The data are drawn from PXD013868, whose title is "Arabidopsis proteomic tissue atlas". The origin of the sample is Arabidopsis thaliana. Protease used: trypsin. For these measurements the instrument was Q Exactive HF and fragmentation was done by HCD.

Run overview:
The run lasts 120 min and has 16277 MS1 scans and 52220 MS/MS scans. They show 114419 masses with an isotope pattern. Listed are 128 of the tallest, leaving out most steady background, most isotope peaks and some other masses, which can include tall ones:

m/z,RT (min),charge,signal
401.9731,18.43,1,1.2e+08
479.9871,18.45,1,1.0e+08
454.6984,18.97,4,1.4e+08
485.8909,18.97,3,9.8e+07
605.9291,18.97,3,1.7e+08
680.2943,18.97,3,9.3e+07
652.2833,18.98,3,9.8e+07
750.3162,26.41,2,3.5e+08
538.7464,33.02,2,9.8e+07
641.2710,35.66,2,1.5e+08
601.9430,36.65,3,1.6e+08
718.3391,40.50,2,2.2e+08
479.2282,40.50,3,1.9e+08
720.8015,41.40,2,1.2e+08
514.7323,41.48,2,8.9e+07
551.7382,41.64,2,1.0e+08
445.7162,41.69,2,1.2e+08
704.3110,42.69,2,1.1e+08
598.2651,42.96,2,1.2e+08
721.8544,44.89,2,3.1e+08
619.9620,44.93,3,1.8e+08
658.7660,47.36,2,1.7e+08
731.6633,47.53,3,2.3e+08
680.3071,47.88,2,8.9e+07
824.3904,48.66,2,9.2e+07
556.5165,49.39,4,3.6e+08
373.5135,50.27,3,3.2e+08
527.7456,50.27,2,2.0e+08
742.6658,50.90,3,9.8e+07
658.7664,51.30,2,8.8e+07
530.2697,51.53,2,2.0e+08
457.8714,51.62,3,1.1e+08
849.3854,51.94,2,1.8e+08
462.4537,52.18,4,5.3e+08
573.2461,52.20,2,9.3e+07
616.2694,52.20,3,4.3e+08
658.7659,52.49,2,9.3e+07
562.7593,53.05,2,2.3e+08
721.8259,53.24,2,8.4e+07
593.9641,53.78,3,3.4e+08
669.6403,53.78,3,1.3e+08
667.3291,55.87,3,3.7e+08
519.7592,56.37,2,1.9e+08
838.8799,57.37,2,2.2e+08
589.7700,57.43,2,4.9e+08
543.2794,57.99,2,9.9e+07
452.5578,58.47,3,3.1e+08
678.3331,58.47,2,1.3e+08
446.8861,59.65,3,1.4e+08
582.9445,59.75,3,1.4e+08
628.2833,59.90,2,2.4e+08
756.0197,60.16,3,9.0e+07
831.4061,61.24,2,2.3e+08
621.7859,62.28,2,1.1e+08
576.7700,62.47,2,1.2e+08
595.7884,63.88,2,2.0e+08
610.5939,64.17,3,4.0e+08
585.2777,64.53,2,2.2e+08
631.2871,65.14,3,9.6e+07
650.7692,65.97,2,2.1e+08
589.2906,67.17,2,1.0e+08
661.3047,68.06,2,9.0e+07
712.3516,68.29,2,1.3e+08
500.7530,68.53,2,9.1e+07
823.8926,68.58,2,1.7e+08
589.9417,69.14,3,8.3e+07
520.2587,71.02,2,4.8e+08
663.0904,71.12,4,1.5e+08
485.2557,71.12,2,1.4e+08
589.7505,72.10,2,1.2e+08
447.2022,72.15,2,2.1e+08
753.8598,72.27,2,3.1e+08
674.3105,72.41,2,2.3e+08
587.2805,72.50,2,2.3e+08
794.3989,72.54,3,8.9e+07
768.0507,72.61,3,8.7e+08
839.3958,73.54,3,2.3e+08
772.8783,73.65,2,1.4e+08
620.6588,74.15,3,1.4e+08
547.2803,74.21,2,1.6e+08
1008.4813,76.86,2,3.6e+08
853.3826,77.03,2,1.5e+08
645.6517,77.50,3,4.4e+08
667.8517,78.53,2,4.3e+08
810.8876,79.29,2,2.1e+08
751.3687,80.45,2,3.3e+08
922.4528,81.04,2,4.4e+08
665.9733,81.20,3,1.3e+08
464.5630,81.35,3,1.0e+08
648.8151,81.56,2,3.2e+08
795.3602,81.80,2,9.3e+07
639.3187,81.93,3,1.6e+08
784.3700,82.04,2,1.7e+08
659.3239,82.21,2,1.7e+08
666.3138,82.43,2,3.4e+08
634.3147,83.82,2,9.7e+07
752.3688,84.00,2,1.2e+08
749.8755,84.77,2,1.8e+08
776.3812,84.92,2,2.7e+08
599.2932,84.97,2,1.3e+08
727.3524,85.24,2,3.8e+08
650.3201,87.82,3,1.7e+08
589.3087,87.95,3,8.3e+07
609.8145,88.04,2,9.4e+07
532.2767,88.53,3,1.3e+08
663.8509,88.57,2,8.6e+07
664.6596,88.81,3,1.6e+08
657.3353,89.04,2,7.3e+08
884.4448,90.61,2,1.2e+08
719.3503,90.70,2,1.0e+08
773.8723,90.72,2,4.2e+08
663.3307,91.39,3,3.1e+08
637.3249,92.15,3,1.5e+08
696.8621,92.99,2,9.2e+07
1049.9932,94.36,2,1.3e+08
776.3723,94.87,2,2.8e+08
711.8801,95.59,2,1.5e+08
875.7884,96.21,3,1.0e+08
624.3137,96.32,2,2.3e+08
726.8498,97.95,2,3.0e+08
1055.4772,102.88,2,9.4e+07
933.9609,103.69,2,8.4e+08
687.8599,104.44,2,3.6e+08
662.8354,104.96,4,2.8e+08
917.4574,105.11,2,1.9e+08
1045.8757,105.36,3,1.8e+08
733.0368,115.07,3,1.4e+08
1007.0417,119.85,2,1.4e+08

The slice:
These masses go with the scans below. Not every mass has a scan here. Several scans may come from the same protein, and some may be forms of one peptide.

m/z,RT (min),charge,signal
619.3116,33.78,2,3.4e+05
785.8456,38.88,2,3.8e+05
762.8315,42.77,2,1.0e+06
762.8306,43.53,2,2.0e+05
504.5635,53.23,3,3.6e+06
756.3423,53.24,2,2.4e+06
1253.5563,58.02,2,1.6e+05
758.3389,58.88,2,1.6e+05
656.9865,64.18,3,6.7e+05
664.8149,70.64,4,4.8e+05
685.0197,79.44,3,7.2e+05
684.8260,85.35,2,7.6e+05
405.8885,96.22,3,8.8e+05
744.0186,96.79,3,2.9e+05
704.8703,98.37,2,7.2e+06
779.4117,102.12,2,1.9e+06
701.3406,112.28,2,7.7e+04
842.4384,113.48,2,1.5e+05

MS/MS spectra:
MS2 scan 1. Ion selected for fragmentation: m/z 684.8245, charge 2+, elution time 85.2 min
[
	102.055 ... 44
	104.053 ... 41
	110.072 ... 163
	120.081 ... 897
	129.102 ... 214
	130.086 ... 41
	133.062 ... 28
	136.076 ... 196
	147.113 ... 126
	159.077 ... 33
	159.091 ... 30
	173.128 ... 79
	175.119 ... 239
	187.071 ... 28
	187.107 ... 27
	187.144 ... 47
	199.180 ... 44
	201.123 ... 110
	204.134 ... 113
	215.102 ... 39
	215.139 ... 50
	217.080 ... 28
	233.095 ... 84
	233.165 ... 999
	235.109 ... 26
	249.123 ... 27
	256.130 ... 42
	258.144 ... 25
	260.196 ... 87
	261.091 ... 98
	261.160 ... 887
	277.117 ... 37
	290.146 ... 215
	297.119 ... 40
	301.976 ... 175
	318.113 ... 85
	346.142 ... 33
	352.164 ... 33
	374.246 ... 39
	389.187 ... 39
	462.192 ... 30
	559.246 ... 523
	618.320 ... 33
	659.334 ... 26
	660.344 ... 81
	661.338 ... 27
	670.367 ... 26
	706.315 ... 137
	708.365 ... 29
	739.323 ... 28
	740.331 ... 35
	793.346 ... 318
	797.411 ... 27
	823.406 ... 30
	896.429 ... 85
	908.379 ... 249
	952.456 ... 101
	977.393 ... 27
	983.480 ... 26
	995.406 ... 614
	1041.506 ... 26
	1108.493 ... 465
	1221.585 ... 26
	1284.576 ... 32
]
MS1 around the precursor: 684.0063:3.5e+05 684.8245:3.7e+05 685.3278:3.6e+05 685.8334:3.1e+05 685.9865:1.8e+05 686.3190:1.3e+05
Sequence: FLLSDSFPGN[Deamidated]DR - 0.98
What each peak is: 233.165 (a2), 120.081 (immonium F), 261.160 (b2), 995.406 (y9), 559.246 (y5), 1108.493 (y10), 793.346 (y7), 908.379 (y8), 175.119 (y1), 290.146 (y2), 706.315 (y6), 201.123 (LS internal), 173.128 (LS-CO internal), 374.246 (b3), 462.192 (y4), 977.393 (y9-H2O), 235.109 (SF internal), 1221.585 (y11)

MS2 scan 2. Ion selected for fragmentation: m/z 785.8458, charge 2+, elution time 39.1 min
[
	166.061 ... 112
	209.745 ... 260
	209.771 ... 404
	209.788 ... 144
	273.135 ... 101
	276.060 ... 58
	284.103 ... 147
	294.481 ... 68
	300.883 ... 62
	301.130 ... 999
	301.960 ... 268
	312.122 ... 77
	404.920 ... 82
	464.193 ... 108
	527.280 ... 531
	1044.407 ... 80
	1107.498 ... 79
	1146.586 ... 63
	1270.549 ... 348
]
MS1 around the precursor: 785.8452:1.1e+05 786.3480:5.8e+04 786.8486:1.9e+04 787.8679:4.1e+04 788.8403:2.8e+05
Sequence: YHYDSSYQPGPEK - 0.90
What each peak is: 301.130 (b2), 527.280 (y5), 1270.549 (y11), 464.193 (b3), 273.135 (a2), 1044.407 (b8), 1107.498 (y10)

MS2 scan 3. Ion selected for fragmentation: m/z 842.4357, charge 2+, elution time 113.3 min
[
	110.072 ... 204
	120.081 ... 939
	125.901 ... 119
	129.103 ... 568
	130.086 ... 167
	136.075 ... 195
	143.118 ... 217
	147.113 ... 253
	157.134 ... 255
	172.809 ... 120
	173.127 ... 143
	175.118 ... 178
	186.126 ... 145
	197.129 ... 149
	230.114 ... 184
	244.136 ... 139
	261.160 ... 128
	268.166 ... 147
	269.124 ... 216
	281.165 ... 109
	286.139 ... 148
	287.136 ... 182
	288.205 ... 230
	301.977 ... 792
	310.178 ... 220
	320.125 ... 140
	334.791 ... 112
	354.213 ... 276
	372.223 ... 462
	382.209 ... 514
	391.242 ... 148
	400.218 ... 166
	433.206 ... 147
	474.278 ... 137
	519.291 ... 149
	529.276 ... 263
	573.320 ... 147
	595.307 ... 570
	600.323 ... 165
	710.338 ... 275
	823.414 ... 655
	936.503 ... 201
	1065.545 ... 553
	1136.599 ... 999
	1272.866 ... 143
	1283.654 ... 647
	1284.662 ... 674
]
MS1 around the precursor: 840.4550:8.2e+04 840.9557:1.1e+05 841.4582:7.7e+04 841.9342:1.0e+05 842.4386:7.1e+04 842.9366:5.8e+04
Sequence: AGTGLFAEILDGEVYK as its M+1 isotope - 0.99
What each peak is: 1136.599 (y10), 120.081 (immonium F), 1284.662 (y11 isotope), 823.414 (y7), 1283.654 (y11), 595.307 (y5), 129.103 (y1-H2O), 1065.545 (y9), 382.209 (b5-H2O), 372.223 (a5), 710.338 (y6), 529.276 (b6-H2O), 147.113 (y1), 310.178 (y2), 269.124 (b4-H2O), 936.503 (y8), 136.075 (immonium Y), 230.114 (b3), 287.136 (b4), 130.086 (y1-NH3), 400.218 (b5), 600.323 (b7-H2O), 286.139 (LDG internal), 261.160 (LF internal)

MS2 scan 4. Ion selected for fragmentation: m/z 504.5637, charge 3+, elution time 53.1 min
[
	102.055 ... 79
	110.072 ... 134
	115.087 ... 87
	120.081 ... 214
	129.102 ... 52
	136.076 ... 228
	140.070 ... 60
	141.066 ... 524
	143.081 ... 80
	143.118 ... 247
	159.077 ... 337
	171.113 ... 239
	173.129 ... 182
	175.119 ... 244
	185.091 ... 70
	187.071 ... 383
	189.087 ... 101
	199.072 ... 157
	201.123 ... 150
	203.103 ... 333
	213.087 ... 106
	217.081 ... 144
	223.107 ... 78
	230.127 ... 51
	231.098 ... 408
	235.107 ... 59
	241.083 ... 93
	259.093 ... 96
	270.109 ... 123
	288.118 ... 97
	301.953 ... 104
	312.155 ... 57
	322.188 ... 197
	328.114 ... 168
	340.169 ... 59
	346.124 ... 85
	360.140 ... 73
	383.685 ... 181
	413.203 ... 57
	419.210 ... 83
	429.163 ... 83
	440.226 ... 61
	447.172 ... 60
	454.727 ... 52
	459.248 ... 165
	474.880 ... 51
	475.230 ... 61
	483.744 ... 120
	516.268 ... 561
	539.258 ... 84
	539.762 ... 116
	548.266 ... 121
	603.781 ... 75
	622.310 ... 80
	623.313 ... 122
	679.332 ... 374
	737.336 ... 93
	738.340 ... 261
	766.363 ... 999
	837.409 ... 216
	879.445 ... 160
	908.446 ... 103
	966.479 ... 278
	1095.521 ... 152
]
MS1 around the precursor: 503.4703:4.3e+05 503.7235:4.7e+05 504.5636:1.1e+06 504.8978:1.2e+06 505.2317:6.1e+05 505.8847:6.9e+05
Sequence: ADTEESISYGHFR - 0.99
What each peak is: 766.363 (y6), 516.268 (y4), 231.098 (TE internal), 187.071 (b2), 679.332 (y5), 159.077 (a2), 203.103 (TE-CO internal), 966.479 (y8), 175.119 (y1), 136.076 (immonium Y), 120.081 (immonium F), 322.188 (y2), 173.129 (SI-CO internal), 383.685 (y6 2+), 328.114 (DTE-H2O internal), 459.248 (y3), 879.445 (y7), 199.072 (DT-H2O internal), 1095.521 (y9), 201.123 (SI internal), 217.081 (DT internal), 110.072 (immonium H), 270.109 (b3-H2O), 548.266 (y9 2+), 483.744 (y8 2+), 213.087 (TE-H2O internal), 189.087 (DT-CO internal), 288.118 (b3), 259.093 (EE internal), 241.083 (EE-H2O internal), 346.124 (DTE internal), 539.258 (y9-H2O 2+), 102.055 (immonium E), 603.781 (y10-H2O 2+), 360.140 (TEE internal), 440.226 (y7 2+), 475.230 (y8-NH3 2+), 447.172 (TEES internal), 340.169 (y5 2+), 230.127 (y3 2+)

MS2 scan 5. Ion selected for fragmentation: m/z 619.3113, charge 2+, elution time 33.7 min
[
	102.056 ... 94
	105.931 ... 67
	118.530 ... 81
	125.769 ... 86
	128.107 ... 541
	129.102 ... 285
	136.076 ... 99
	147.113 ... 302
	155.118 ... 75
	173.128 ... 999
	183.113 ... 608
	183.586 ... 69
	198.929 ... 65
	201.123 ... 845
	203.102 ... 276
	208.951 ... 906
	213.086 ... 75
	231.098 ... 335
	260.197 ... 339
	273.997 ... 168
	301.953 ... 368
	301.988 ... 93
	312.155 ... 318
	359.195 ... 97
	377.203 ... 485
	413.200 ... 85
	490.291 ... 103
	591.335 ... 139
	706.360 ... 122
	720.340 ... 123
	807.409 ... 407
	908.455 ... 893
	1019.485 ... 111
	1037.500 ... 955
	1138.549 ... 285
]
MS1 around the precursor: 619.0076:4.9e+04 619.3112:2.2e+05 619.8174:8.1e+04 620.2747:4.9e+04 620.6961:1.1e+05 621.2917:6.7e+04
Sequence: VTETTDTITEK - 0.99
What each peak is: 173.128 (a2), 1037.500 (y9), 908.455 (y8), 201.123 (b2), 183.113 (b2-H2O), 377.203 (y3), 807.409 (y7), 231.098 (TE internal), 312.155 (b3-H2O), 147.113 (y1), 129.102 (y1-H2O), 1138.549 (y10), 203.102 (TT internal), 591.335 (y5), 706.360 (y6), 1019.485 (y9-H2O), 490.291 (y4), 359.195 (y3-H2O), 102.056 (immonium E), 413.200 (b4-H2O), 213.086 (TE-H2O internal)

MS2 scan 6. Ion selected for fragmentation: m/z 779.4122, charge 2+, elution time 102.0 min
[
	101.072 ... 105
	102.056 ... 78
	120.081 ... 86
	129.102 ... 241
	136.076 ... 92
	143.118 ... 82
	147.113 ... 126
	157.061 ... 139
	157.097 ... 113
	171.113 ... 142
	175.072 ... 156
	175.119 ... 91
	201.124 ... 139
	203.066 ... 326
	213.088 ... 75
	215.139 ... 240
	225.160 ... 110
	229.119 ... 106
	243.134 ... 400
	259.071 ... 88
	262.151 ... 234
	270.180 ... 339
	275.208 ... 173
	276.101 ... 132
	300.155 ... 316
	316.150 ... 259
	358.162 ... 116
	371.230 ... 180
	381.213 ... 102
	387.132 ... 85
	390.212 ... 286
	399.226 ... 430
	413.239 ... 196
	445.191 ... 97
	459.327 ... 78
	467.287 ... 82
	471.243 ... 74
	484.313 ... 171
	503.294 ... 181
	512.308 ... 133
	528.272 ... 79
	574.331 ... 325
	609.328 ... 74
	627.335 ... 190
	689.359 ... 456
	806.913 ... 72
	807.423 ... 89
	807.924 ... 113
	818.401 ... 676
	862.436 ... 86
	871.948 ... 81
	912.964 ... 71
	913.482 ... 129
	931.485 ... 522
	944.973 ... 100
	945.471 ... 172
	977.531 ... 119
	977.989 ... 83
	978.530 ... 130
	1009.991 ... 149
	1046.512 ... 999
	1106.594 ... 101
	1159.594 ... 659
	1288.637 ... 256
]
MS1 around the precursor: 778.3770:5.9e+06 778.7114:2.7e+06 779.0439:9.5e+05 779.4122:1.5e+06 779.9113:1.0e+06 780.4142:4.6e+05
Sequence: VGLELDLEDALQSR - 0.99
What each peak is: 1046.512 (y9), 818.401 (y7), 1159.594 (y10), 931.485 (y8), 689.359 (y6), 399.226 (b4), 243.134 (LE internal), 270.180 (b3), 574.331 (y5), 300.155 (GLE internal), 390.212 (y3), 1288.637 (y11), 129.102 (a2), 215.139 (LE-CO internal), 262.151 (y2), 413.239 (GLEL internal), 627.335 (b6), 503.294 (y4), 371.230 (a4), 484.313 (a5), 171.113 (GL internal), 201.124 (LD-CO internal), 512.308 (b5), 913.482 (y8-H2O), 358.162 (ELD internal), 157.097 (b2), 229.119 (LD internal), 101.072 (immonium Q), 381.213 (b4-H2O), 175.119 (y1), 143.118 (GL-CO internal), 102.056 (immonium E), 609.328 (b6-H2O), 471.243 (LELD internal)

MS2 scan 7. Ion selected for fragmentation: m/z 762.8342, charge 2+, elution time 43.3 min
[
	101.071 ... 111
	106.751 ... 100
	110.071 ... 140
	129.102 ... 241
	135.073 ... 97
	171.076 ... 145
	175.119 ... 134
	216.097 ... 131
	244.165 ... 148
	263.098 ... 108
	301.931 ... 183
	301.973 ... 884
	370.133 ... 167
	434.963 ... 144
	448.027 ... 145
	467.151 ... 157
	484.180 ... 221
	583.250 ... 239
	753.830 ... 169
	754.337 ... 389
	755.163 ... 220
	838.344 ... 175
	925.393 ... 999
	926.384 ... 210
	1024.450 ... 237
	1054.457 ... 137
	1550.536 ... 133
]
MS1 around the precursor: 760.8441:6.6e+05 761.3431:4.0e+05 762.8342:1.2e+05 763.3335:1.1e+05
Sequence: QSNGNVSFEEEER - 0.90
What each peak is: 925.393 (y7), 583.250 (b6-NH3), 1024.450 (y8), 484.180 (b5-NH3), 838.344 (y6), 753.830 (precursor-H2O 2+), 370.133 (b4-NH3), 175.119 (y1), 216.097 (b2), 101.071 (a1)

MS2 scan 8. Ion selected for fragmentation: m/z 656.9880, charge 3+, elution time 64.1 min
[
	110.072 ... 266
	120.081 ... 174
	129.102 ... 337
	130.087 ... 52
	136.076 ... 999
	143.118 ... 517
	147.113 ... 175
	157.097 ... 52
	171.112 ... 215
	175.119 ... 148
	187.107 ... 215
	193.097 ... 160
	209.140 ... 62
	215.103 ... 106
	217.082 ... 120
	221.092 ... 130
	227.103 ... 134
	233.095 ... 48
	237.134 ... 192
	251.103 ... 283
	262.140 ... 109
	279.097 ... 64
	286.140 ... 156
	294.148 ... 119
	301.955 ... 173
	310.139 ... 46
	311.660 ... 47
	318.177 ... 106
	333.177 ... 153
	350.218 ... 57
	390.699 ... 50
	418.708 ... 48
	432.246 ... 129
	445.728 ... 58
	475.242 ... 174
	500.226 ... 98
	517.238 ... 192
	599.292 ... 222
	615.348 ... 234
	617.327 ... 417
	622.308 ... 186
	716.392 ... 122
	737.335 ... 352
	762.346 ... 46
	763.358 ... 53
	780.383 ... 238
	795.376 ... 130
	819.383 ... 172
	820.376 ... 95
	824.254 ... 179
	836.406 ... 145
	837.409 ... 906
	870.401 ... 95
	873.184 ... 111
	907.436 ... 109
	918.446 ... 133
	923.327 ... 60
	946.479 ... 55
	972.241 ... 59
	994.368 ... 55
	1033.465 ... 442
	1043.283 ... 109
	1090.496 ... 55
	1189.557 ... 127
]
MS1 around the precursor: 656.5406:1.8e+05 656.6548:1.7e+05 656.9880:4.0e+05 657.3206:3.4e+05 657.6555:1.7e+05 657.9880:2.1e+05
Sequence: YGAAHVYGVDVGYGQVADK - 0.99
What each peak is: 136.076 (immonium Y), 837.409 (y8), 143.118 (VA-CO internal), 1033.465 (b10), 617.327 (y6), 129.102 (y1-H2O), 110.072 (immonium H), 780.383 (y7), 599.292 (b6), 171.112 (VA internal), 187.107 (VD-CO internal), 517.238 (b10 2+), 237.134 (HV internal), 147.113 (y1), 819.383 (b8), 193.097 (a2), 286.140 (VAD internal), 333.177 (y3), 918.446 (b9), 221.092 (b2), 795.376 (y15-NH3 2+), 432.246 (y4), 1189.557 (b12), 262.140 (y2), 215.103 (VD internal), 500.226 (b5), 820.376 (y8-NH3), 209.140 (HV-CO internal), 763.358 (y7-NH3), 130.087 (y1-NH3), 157.097 (GV internal), 390.699 (y7 2+), 762.346 (b7)

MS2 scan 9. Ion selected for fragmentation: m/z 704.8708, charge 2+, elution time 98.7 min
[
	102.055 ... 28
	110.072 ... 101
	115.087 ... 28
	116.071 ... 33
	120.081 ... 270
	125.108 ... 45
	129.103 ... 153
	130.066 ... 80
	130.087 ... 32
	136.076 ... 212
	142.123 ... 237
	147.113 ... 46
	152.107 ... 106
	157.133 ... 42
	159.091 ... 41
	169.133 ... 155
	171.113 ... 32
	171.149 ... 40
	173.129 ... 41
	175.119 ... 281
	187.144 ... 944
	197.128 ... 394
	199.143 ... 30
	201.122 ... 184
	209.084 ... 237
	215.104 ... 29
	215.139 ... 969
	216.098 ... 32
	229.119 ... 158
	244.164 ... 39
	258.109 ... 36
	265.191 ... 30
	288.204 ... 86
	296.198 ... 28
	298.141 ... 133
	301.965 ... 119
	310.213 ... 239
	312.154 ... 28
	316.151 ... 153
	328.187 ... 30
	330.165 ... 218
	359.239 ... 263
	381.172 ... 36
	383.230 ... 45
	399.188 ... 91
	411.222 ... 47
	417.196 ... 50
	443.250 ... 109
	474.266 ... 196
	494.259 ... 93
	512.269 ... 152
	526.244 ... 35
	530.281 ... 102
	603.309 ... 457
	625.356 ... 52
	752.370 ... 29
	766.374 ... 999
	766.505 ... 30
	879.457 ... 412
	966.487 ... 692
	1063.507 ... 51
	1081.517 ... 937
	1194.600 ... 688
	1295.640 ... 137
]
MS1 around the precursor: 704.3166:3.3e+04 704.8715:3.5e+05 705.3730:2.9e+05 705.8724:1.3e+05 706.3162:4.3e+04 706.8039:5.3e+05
Sequence: LTLDSLYEDAIR - 0.99
What each peak is: 766.374 (y6), 215.139 (b2), 187.144 (a2), 1081.517 (y9), 966.487 (y8), 1194.600 (y10), 603.309 (y5), 879.457 (y7), 197.128 (b2-H2O), 175.119 (y1), 359.239 (y3), 310.213 (b3-H2O), 330.165 (TLD internal), 136.076 (immonium Y), 474.266 (y4), 201.122 (SL internal), 229.119 (LD internal), 316.151 (LDS internal), 512.269 (b5-H2O), 1295.640 (y11), 298.141 (LDS-H2O internal), 443.250 (b4), 530.281 (b5), 288.204 (y2), 625.356 (b6-H2O), 1063.507 (y9-H2O), 417.196 (TLDS internal), 173.129 (SL-CO internal), 102.055 (immonium E), 312.154 (TLD-H2O internal)

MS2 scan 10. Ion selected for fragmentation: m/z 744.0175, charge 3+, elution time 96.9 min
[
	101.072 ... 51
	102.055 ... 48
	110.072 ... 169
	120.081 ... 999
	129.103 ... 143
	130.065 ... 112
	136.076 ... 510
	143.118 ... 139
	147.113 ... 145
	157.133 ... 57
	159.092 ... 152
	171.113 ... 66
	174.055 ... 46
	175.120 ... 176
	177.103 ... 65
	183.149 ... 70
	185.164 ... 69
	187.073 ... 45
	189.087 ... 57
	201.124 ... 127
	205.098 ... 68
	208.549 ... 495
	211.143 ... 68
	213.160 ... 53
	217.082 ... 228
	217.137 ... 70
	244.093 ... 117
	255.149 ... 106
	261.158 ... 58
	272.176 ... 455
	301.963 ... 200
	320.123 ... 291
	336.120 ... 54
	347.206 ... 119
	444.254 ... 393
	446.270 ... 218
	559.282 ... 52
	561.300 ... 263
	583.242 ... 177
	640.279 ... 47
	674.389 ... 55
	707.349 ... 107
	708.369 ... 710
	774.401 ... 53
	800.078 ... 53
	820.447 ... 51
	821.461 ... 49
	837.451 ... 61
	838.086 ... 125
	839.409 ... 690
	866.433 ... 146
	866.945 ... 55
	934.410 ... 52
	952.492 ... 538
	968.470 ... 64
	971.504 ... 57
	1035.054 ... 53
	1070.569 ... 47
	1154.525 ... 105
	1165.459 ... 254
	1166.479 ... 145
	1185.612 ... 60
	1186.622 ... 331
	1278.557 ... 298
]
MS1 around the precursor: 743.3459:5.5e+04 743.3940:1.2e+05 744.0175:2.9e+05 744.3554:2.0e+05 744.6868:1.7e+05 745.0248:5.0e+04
Sequence: DGYYIHGQC[Carbamidomethyl]AIIMFDVTAR - 0.99
What each peak is: 120.081 (immonium F), 708.369 (y6), 839.409 (y7), 952.492 (y8), 136.076 (immonium Y), 1278.557 (b11), 561.300 (y5), 1165.459 (b10), 446.270 (y4), 583.242 (b10 2+), 175.120 (y1), 110.072 (immonium H), 866.433 (y15 2+), 201.124 (VT internal), 347.206 (y3), 336.120 (b3), 934.410 (b8), 101.072 (immonium Q)

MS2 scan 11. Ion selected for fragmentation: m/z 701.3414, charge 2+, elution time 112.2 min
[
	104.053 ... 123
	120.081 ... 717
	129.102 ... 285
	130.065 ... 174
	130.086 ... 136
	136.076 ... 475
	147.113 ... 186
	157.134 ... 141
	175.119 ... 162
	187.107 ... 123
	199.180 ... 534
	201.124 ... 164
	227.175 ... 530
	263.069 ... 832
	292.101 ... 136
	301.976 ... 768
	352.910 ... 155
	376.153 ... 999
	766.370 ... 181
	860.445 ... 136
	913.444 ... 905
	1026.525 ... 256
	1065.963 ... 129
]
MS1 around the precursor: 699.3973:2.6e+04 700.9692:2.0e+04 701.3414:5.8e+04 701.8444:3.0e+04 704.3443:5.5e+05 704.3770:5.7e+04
Sequence: M[Oxidation]DLLFDEIFSR - 0.99
What each peak is: 376.153 (b3), 913.444 (y7), 263.069 (b2), 120.081 (immonium F), 199.180 (LL-CO internal), 227.175 (LL internal), 1026.525 (y8), 766.370 (y6), 175.119 (y1), 104.053 (immonium M)

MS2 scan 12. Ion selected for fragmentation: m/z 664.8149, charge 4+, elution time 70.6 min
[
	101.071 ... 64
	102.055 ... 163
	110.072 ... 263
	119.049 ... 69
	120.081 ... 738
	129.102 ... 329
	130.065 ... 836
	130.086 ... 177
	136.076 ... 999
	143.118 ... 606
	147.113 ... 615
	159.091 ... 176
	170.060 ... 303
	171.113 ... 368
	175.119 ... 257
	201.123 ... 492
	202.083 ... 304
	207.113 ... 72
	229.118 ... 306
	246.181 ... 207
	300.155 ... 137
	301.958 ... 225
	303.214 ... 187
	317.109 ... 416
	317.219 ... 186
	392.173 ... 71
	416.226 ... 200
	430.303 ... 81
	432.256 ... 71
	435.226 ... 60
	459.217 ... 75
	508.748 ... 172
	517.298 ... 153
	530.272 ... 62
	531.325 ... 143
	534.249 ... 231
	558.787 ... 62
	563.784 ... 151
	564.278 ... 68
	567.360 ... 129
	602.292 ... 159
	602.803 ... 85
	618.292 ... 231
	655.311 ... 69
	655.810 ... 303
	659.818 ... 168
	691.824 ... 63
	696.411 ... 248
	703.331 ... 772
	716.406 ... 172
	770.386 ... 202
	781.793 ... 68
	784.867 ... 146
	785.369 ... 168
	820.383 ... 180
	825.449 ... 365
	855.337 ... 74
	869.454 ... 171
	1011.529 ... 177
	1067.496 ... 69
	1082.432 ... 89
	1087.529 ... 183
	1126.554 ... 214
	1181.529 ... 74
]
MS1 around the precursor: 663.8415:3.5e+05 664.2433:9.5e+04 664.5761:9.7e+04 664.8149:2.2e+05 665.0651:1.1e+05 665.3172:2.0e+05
Sequence: VEAYHGLVM[Oxidation]AYSDSGDDLNAVEKR as its M+1 isotope - 0.99
What each peak is: 136.076 (immonium Y), 703.331 (y13 2+), 201.123 (a2), 229.118 (b2), 110.072 (immonium H), 175.119 (y1), 770.386 (b7), 303.214 (y2), 1087.529 (b10), 820.383 (y15 2+), 508.748 (b9 2+), 716.406 (y6), 869.454 (b8), 785.369 (y14 2+ isotope), 659.818 (y12 2+), 102.055 (immonium E), 784.867 (y14 2+), 531.325 (y4), 300.155 (b3), 432.256 (y3), 530.272 (y9 2+), 558.787 (y10 2+), 435.226 (b8 2+)

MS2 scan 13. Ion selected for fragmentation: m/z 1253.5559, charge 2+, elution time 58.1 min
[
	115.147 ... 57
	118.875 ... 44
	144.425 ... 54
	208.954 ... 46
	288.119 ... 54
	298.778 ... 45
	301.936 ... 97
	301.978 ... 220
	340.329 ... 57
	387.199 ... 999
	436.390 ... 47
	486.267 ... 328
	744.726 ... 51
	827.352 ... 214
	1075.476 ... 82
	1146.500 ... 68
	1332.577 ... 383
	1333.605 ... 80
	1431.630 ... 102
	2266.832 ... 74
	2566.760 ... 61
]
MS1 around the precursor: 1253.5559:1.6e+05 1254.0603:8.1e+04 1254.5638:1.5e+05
Sequence: EQTGESNVTEVGEADNTC[Carbamidomethyl]VVPDR - 0.60; or none of these - 0.40
What each peak is: 387.199 (y3), 1332.577 (y12), 486.267 (y4), 827.352 (b8-H2O), 1431.630 (b14), 1075.476 (y9), 1146.500 (y10), 288.119 (TGE internal)

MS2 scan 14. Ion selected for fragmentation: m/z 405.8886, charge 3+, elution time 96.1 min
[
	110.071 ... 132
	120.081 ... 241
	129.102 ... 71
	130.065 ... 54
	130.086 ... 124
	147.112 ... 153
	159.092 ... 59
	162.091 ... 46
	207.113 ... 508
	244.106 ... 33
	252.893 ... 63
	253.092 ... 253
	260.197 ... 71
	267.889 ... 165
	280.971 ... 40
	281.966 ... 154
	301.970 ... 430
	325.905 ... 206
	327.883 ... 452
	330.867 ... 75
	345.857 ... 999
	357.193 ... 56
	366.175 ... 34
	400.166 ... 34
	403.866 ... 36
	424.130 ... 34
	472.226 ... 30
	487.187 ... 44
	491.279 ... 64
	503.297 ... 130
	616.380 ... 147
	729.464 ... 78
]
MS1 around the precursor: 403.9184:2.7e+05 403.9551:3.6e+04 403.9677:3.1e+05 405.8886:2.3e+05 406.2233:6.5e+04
Sequence: SFDHILGWLK - 0.99
What each peak is: 207.113 (a2), 120.081 (immonium F), 147.112 (y1), 616.380 (y5), 110.071 (immonium H), 503.297 (y4), 130.086 (y1-NH3), 729.464 (y6), 129.102 (y1-H2O), 260.197 (y2), 491.279 (y8 2+), 159.092 (immonium W), 357.193 (LGW internal), 487.187 (b4), 366.175 (DHI internal)

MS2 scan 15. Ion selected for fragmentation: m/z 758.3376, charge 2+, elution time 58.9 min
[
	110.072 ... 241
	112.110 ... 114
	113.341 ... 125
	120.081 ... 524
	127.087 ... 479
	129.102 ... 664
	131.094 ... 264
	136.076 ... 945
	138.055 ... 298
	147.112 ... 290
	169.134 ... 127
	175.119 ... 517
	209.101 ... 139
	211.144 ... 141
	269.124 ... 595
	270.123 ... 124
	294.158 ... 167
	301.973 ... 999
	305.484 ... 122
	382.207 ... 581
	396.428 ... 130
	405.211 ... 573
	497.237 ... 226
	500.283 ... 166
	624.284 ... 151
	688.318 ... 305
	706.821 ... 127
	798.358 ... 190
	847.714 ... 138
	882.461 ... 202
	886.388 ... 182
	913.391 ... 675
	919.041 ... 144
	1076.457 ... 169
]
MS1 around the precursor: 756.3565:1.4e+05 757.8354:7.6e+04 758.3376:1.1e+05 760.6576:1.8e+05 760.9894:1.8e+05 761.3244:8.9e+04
Sequence: unassigned

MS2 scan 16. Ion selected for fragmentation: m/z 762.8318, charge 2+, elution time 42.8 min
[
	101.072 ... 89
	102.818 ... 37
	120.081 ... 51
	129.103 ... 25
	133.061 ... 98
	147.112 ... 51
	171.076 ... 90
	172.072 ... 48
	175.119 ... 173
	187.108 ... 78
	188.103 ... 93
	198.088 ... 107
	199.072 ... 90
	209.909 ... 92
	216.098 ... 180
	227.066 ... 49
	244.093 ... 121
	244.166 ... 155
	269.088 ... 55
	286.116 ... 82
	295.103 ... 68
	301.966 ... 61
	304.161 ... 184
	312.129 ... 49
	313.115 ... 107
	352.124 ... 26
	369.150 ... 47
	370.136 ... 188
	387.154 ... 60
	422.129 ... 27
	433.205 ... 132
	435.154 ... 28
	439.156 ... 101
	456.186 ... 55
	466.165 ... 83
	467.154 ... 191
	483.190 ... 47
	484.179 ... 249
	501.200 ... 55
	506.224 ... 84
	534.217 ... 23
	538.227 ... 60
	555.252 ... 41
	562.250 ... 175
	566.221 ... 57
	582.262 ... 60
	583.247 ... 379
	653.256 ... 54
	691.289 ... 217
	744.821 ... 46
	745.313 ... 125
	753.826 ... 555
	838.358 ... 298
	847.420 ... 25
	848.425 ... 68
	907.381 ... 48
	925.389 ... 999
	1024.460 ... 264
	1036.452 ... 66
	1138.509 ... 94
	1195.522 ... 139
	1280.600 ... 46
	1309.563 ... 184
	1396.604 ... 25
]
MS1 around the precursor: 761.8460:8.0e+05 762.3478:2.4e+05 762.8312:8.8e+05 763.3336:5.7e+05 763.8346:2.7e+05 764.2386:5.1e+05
Same precursor as scan 7. The peaks in common include scan 7's b2, y1, y6, y7 and y8.
Sequence: QSNGNVSFEEEER - 0.99
What each peak is: 925.389 (y7), 753.826 (precursor-H2O 2+), 583.247 (b6-NH3), 838.358 (y6), 1024.460 (y8), 484.179 (b5-NH3), 691.289 (y5), 370.136 (b4-NH3), 1309.563 (y11), 304.161 (y2), 216.098 (b2), 562.250 (y4), 175.119 (y1), 1195.522 (y10), 433.205 (y3), 198.088 (b2-H2O), 313.115 (b3-NH3), 1138.509 (y9), 188.103 (a2), 199.072 (b2-NH3), 101.072 (a1), 286.116 (NGN internal), 187.108 (VS internal), 582.262 (b6-H2O), 501.200 (b5), 120.081 (immonium F), 312.129 (b3-H2O), 907.381 (y7-H2O), 172.072 (NG internal), 369.150 (b4-H2O), 483.190 (b5-H2O), 1396.604 (y12)

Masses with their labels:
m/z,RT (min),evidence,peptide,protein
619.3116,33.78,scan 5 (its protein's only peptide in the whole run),VTETTDTITEK,Uncharacterized protein (A0A178WIB5) (rests on one peptide)
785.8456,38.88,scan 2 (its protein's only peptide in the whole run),YHYDSSYQPGPEK,LIP5 (rests on one peptide)
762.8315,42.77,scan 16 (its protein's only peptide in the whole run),QSNGNVSFEEEER,Uncharacterized protein (A0A5S9X4W7) (rests on one peptide)
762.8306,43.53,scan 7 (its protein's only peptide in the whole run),QSNGNVSFEEEER,Uncharacterized protein (A0A5S9X4W7) (rests on one peptide)
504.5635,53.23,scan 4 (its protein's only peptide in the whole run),ADTEESISYGHFR,Putative mitochondrial carrier protein (Q9SJ70) (rests on one peptide)
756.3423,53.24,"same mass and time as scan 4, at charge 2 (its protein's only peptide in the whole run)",ADTEESISYGHFR,Putative mitochondrial carrier protein (Q9SJ70) (rests on one peptide)
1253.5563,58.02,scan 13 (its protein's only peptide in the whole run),EQTGESNVTEVGEADNTC[Carbamidomethyl]VVPDR (uncertain),"ECT2, if the peptide is right (rests on one peptide)"
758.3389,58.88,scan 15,unknown,-
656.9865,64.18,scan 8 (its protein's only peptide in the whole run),YGAAHVYGVDVGYGQVADK,Hemolysin-like (Q9LSV5) (rests on one peptide)
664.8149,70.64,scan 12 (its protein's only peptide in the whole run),VEAYHGLVM[Oxidation]AYSDSGDDLNAVEKR as its M+1 isotope,Uncharacterized protein (A0A5S9X4W7) (rests on one peptide)
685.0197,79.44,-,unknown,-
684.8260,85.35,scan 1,FLLSDSFPGN[Deamidated]DR,ALDH11A3
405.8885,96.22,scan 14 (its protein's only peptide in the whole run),SFDHILGWLK,NPC1 (rests on one peptide)
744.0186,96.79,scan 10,DGYYIHGQC[Carbamidomethyl]AIIMFDVTAR,hypothetical protein (A0A7G2FBV7) (or a close relative)
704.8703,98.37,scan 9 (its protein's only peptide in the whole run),LTLDSLYEDAIR,At5g35200 (rests on one peptide)
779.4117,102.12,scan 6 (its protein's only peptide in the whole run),VGLELDLEDALQSR,MCU1 (rests on one peptide)
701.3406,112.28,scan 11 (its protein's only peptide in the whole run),M[Oxidation]DLLFDEIFSR,hypothetical protein (A0A7G2EV87) (rests on one peptide)
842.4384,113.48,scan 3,AGTGLFAEILDGEVYK as its M+1 isotope,ALDH11A3

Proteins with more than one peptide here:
- Scans 1 and 3: 2 peptides of NADP-dependent glyceraldehyde-3-phosphate dehydrogenase (ALDH11A3, Q1WIQ6). These scans cover residues 2-17 and 137-148 of its 496 residues.
- Scans 7, 12 and 16: 2 peptides of Uncharacterized protein (At2g37400, A0A5S9X4W7). These scans cover residues 105-117 and 198-221 of its 333 residues.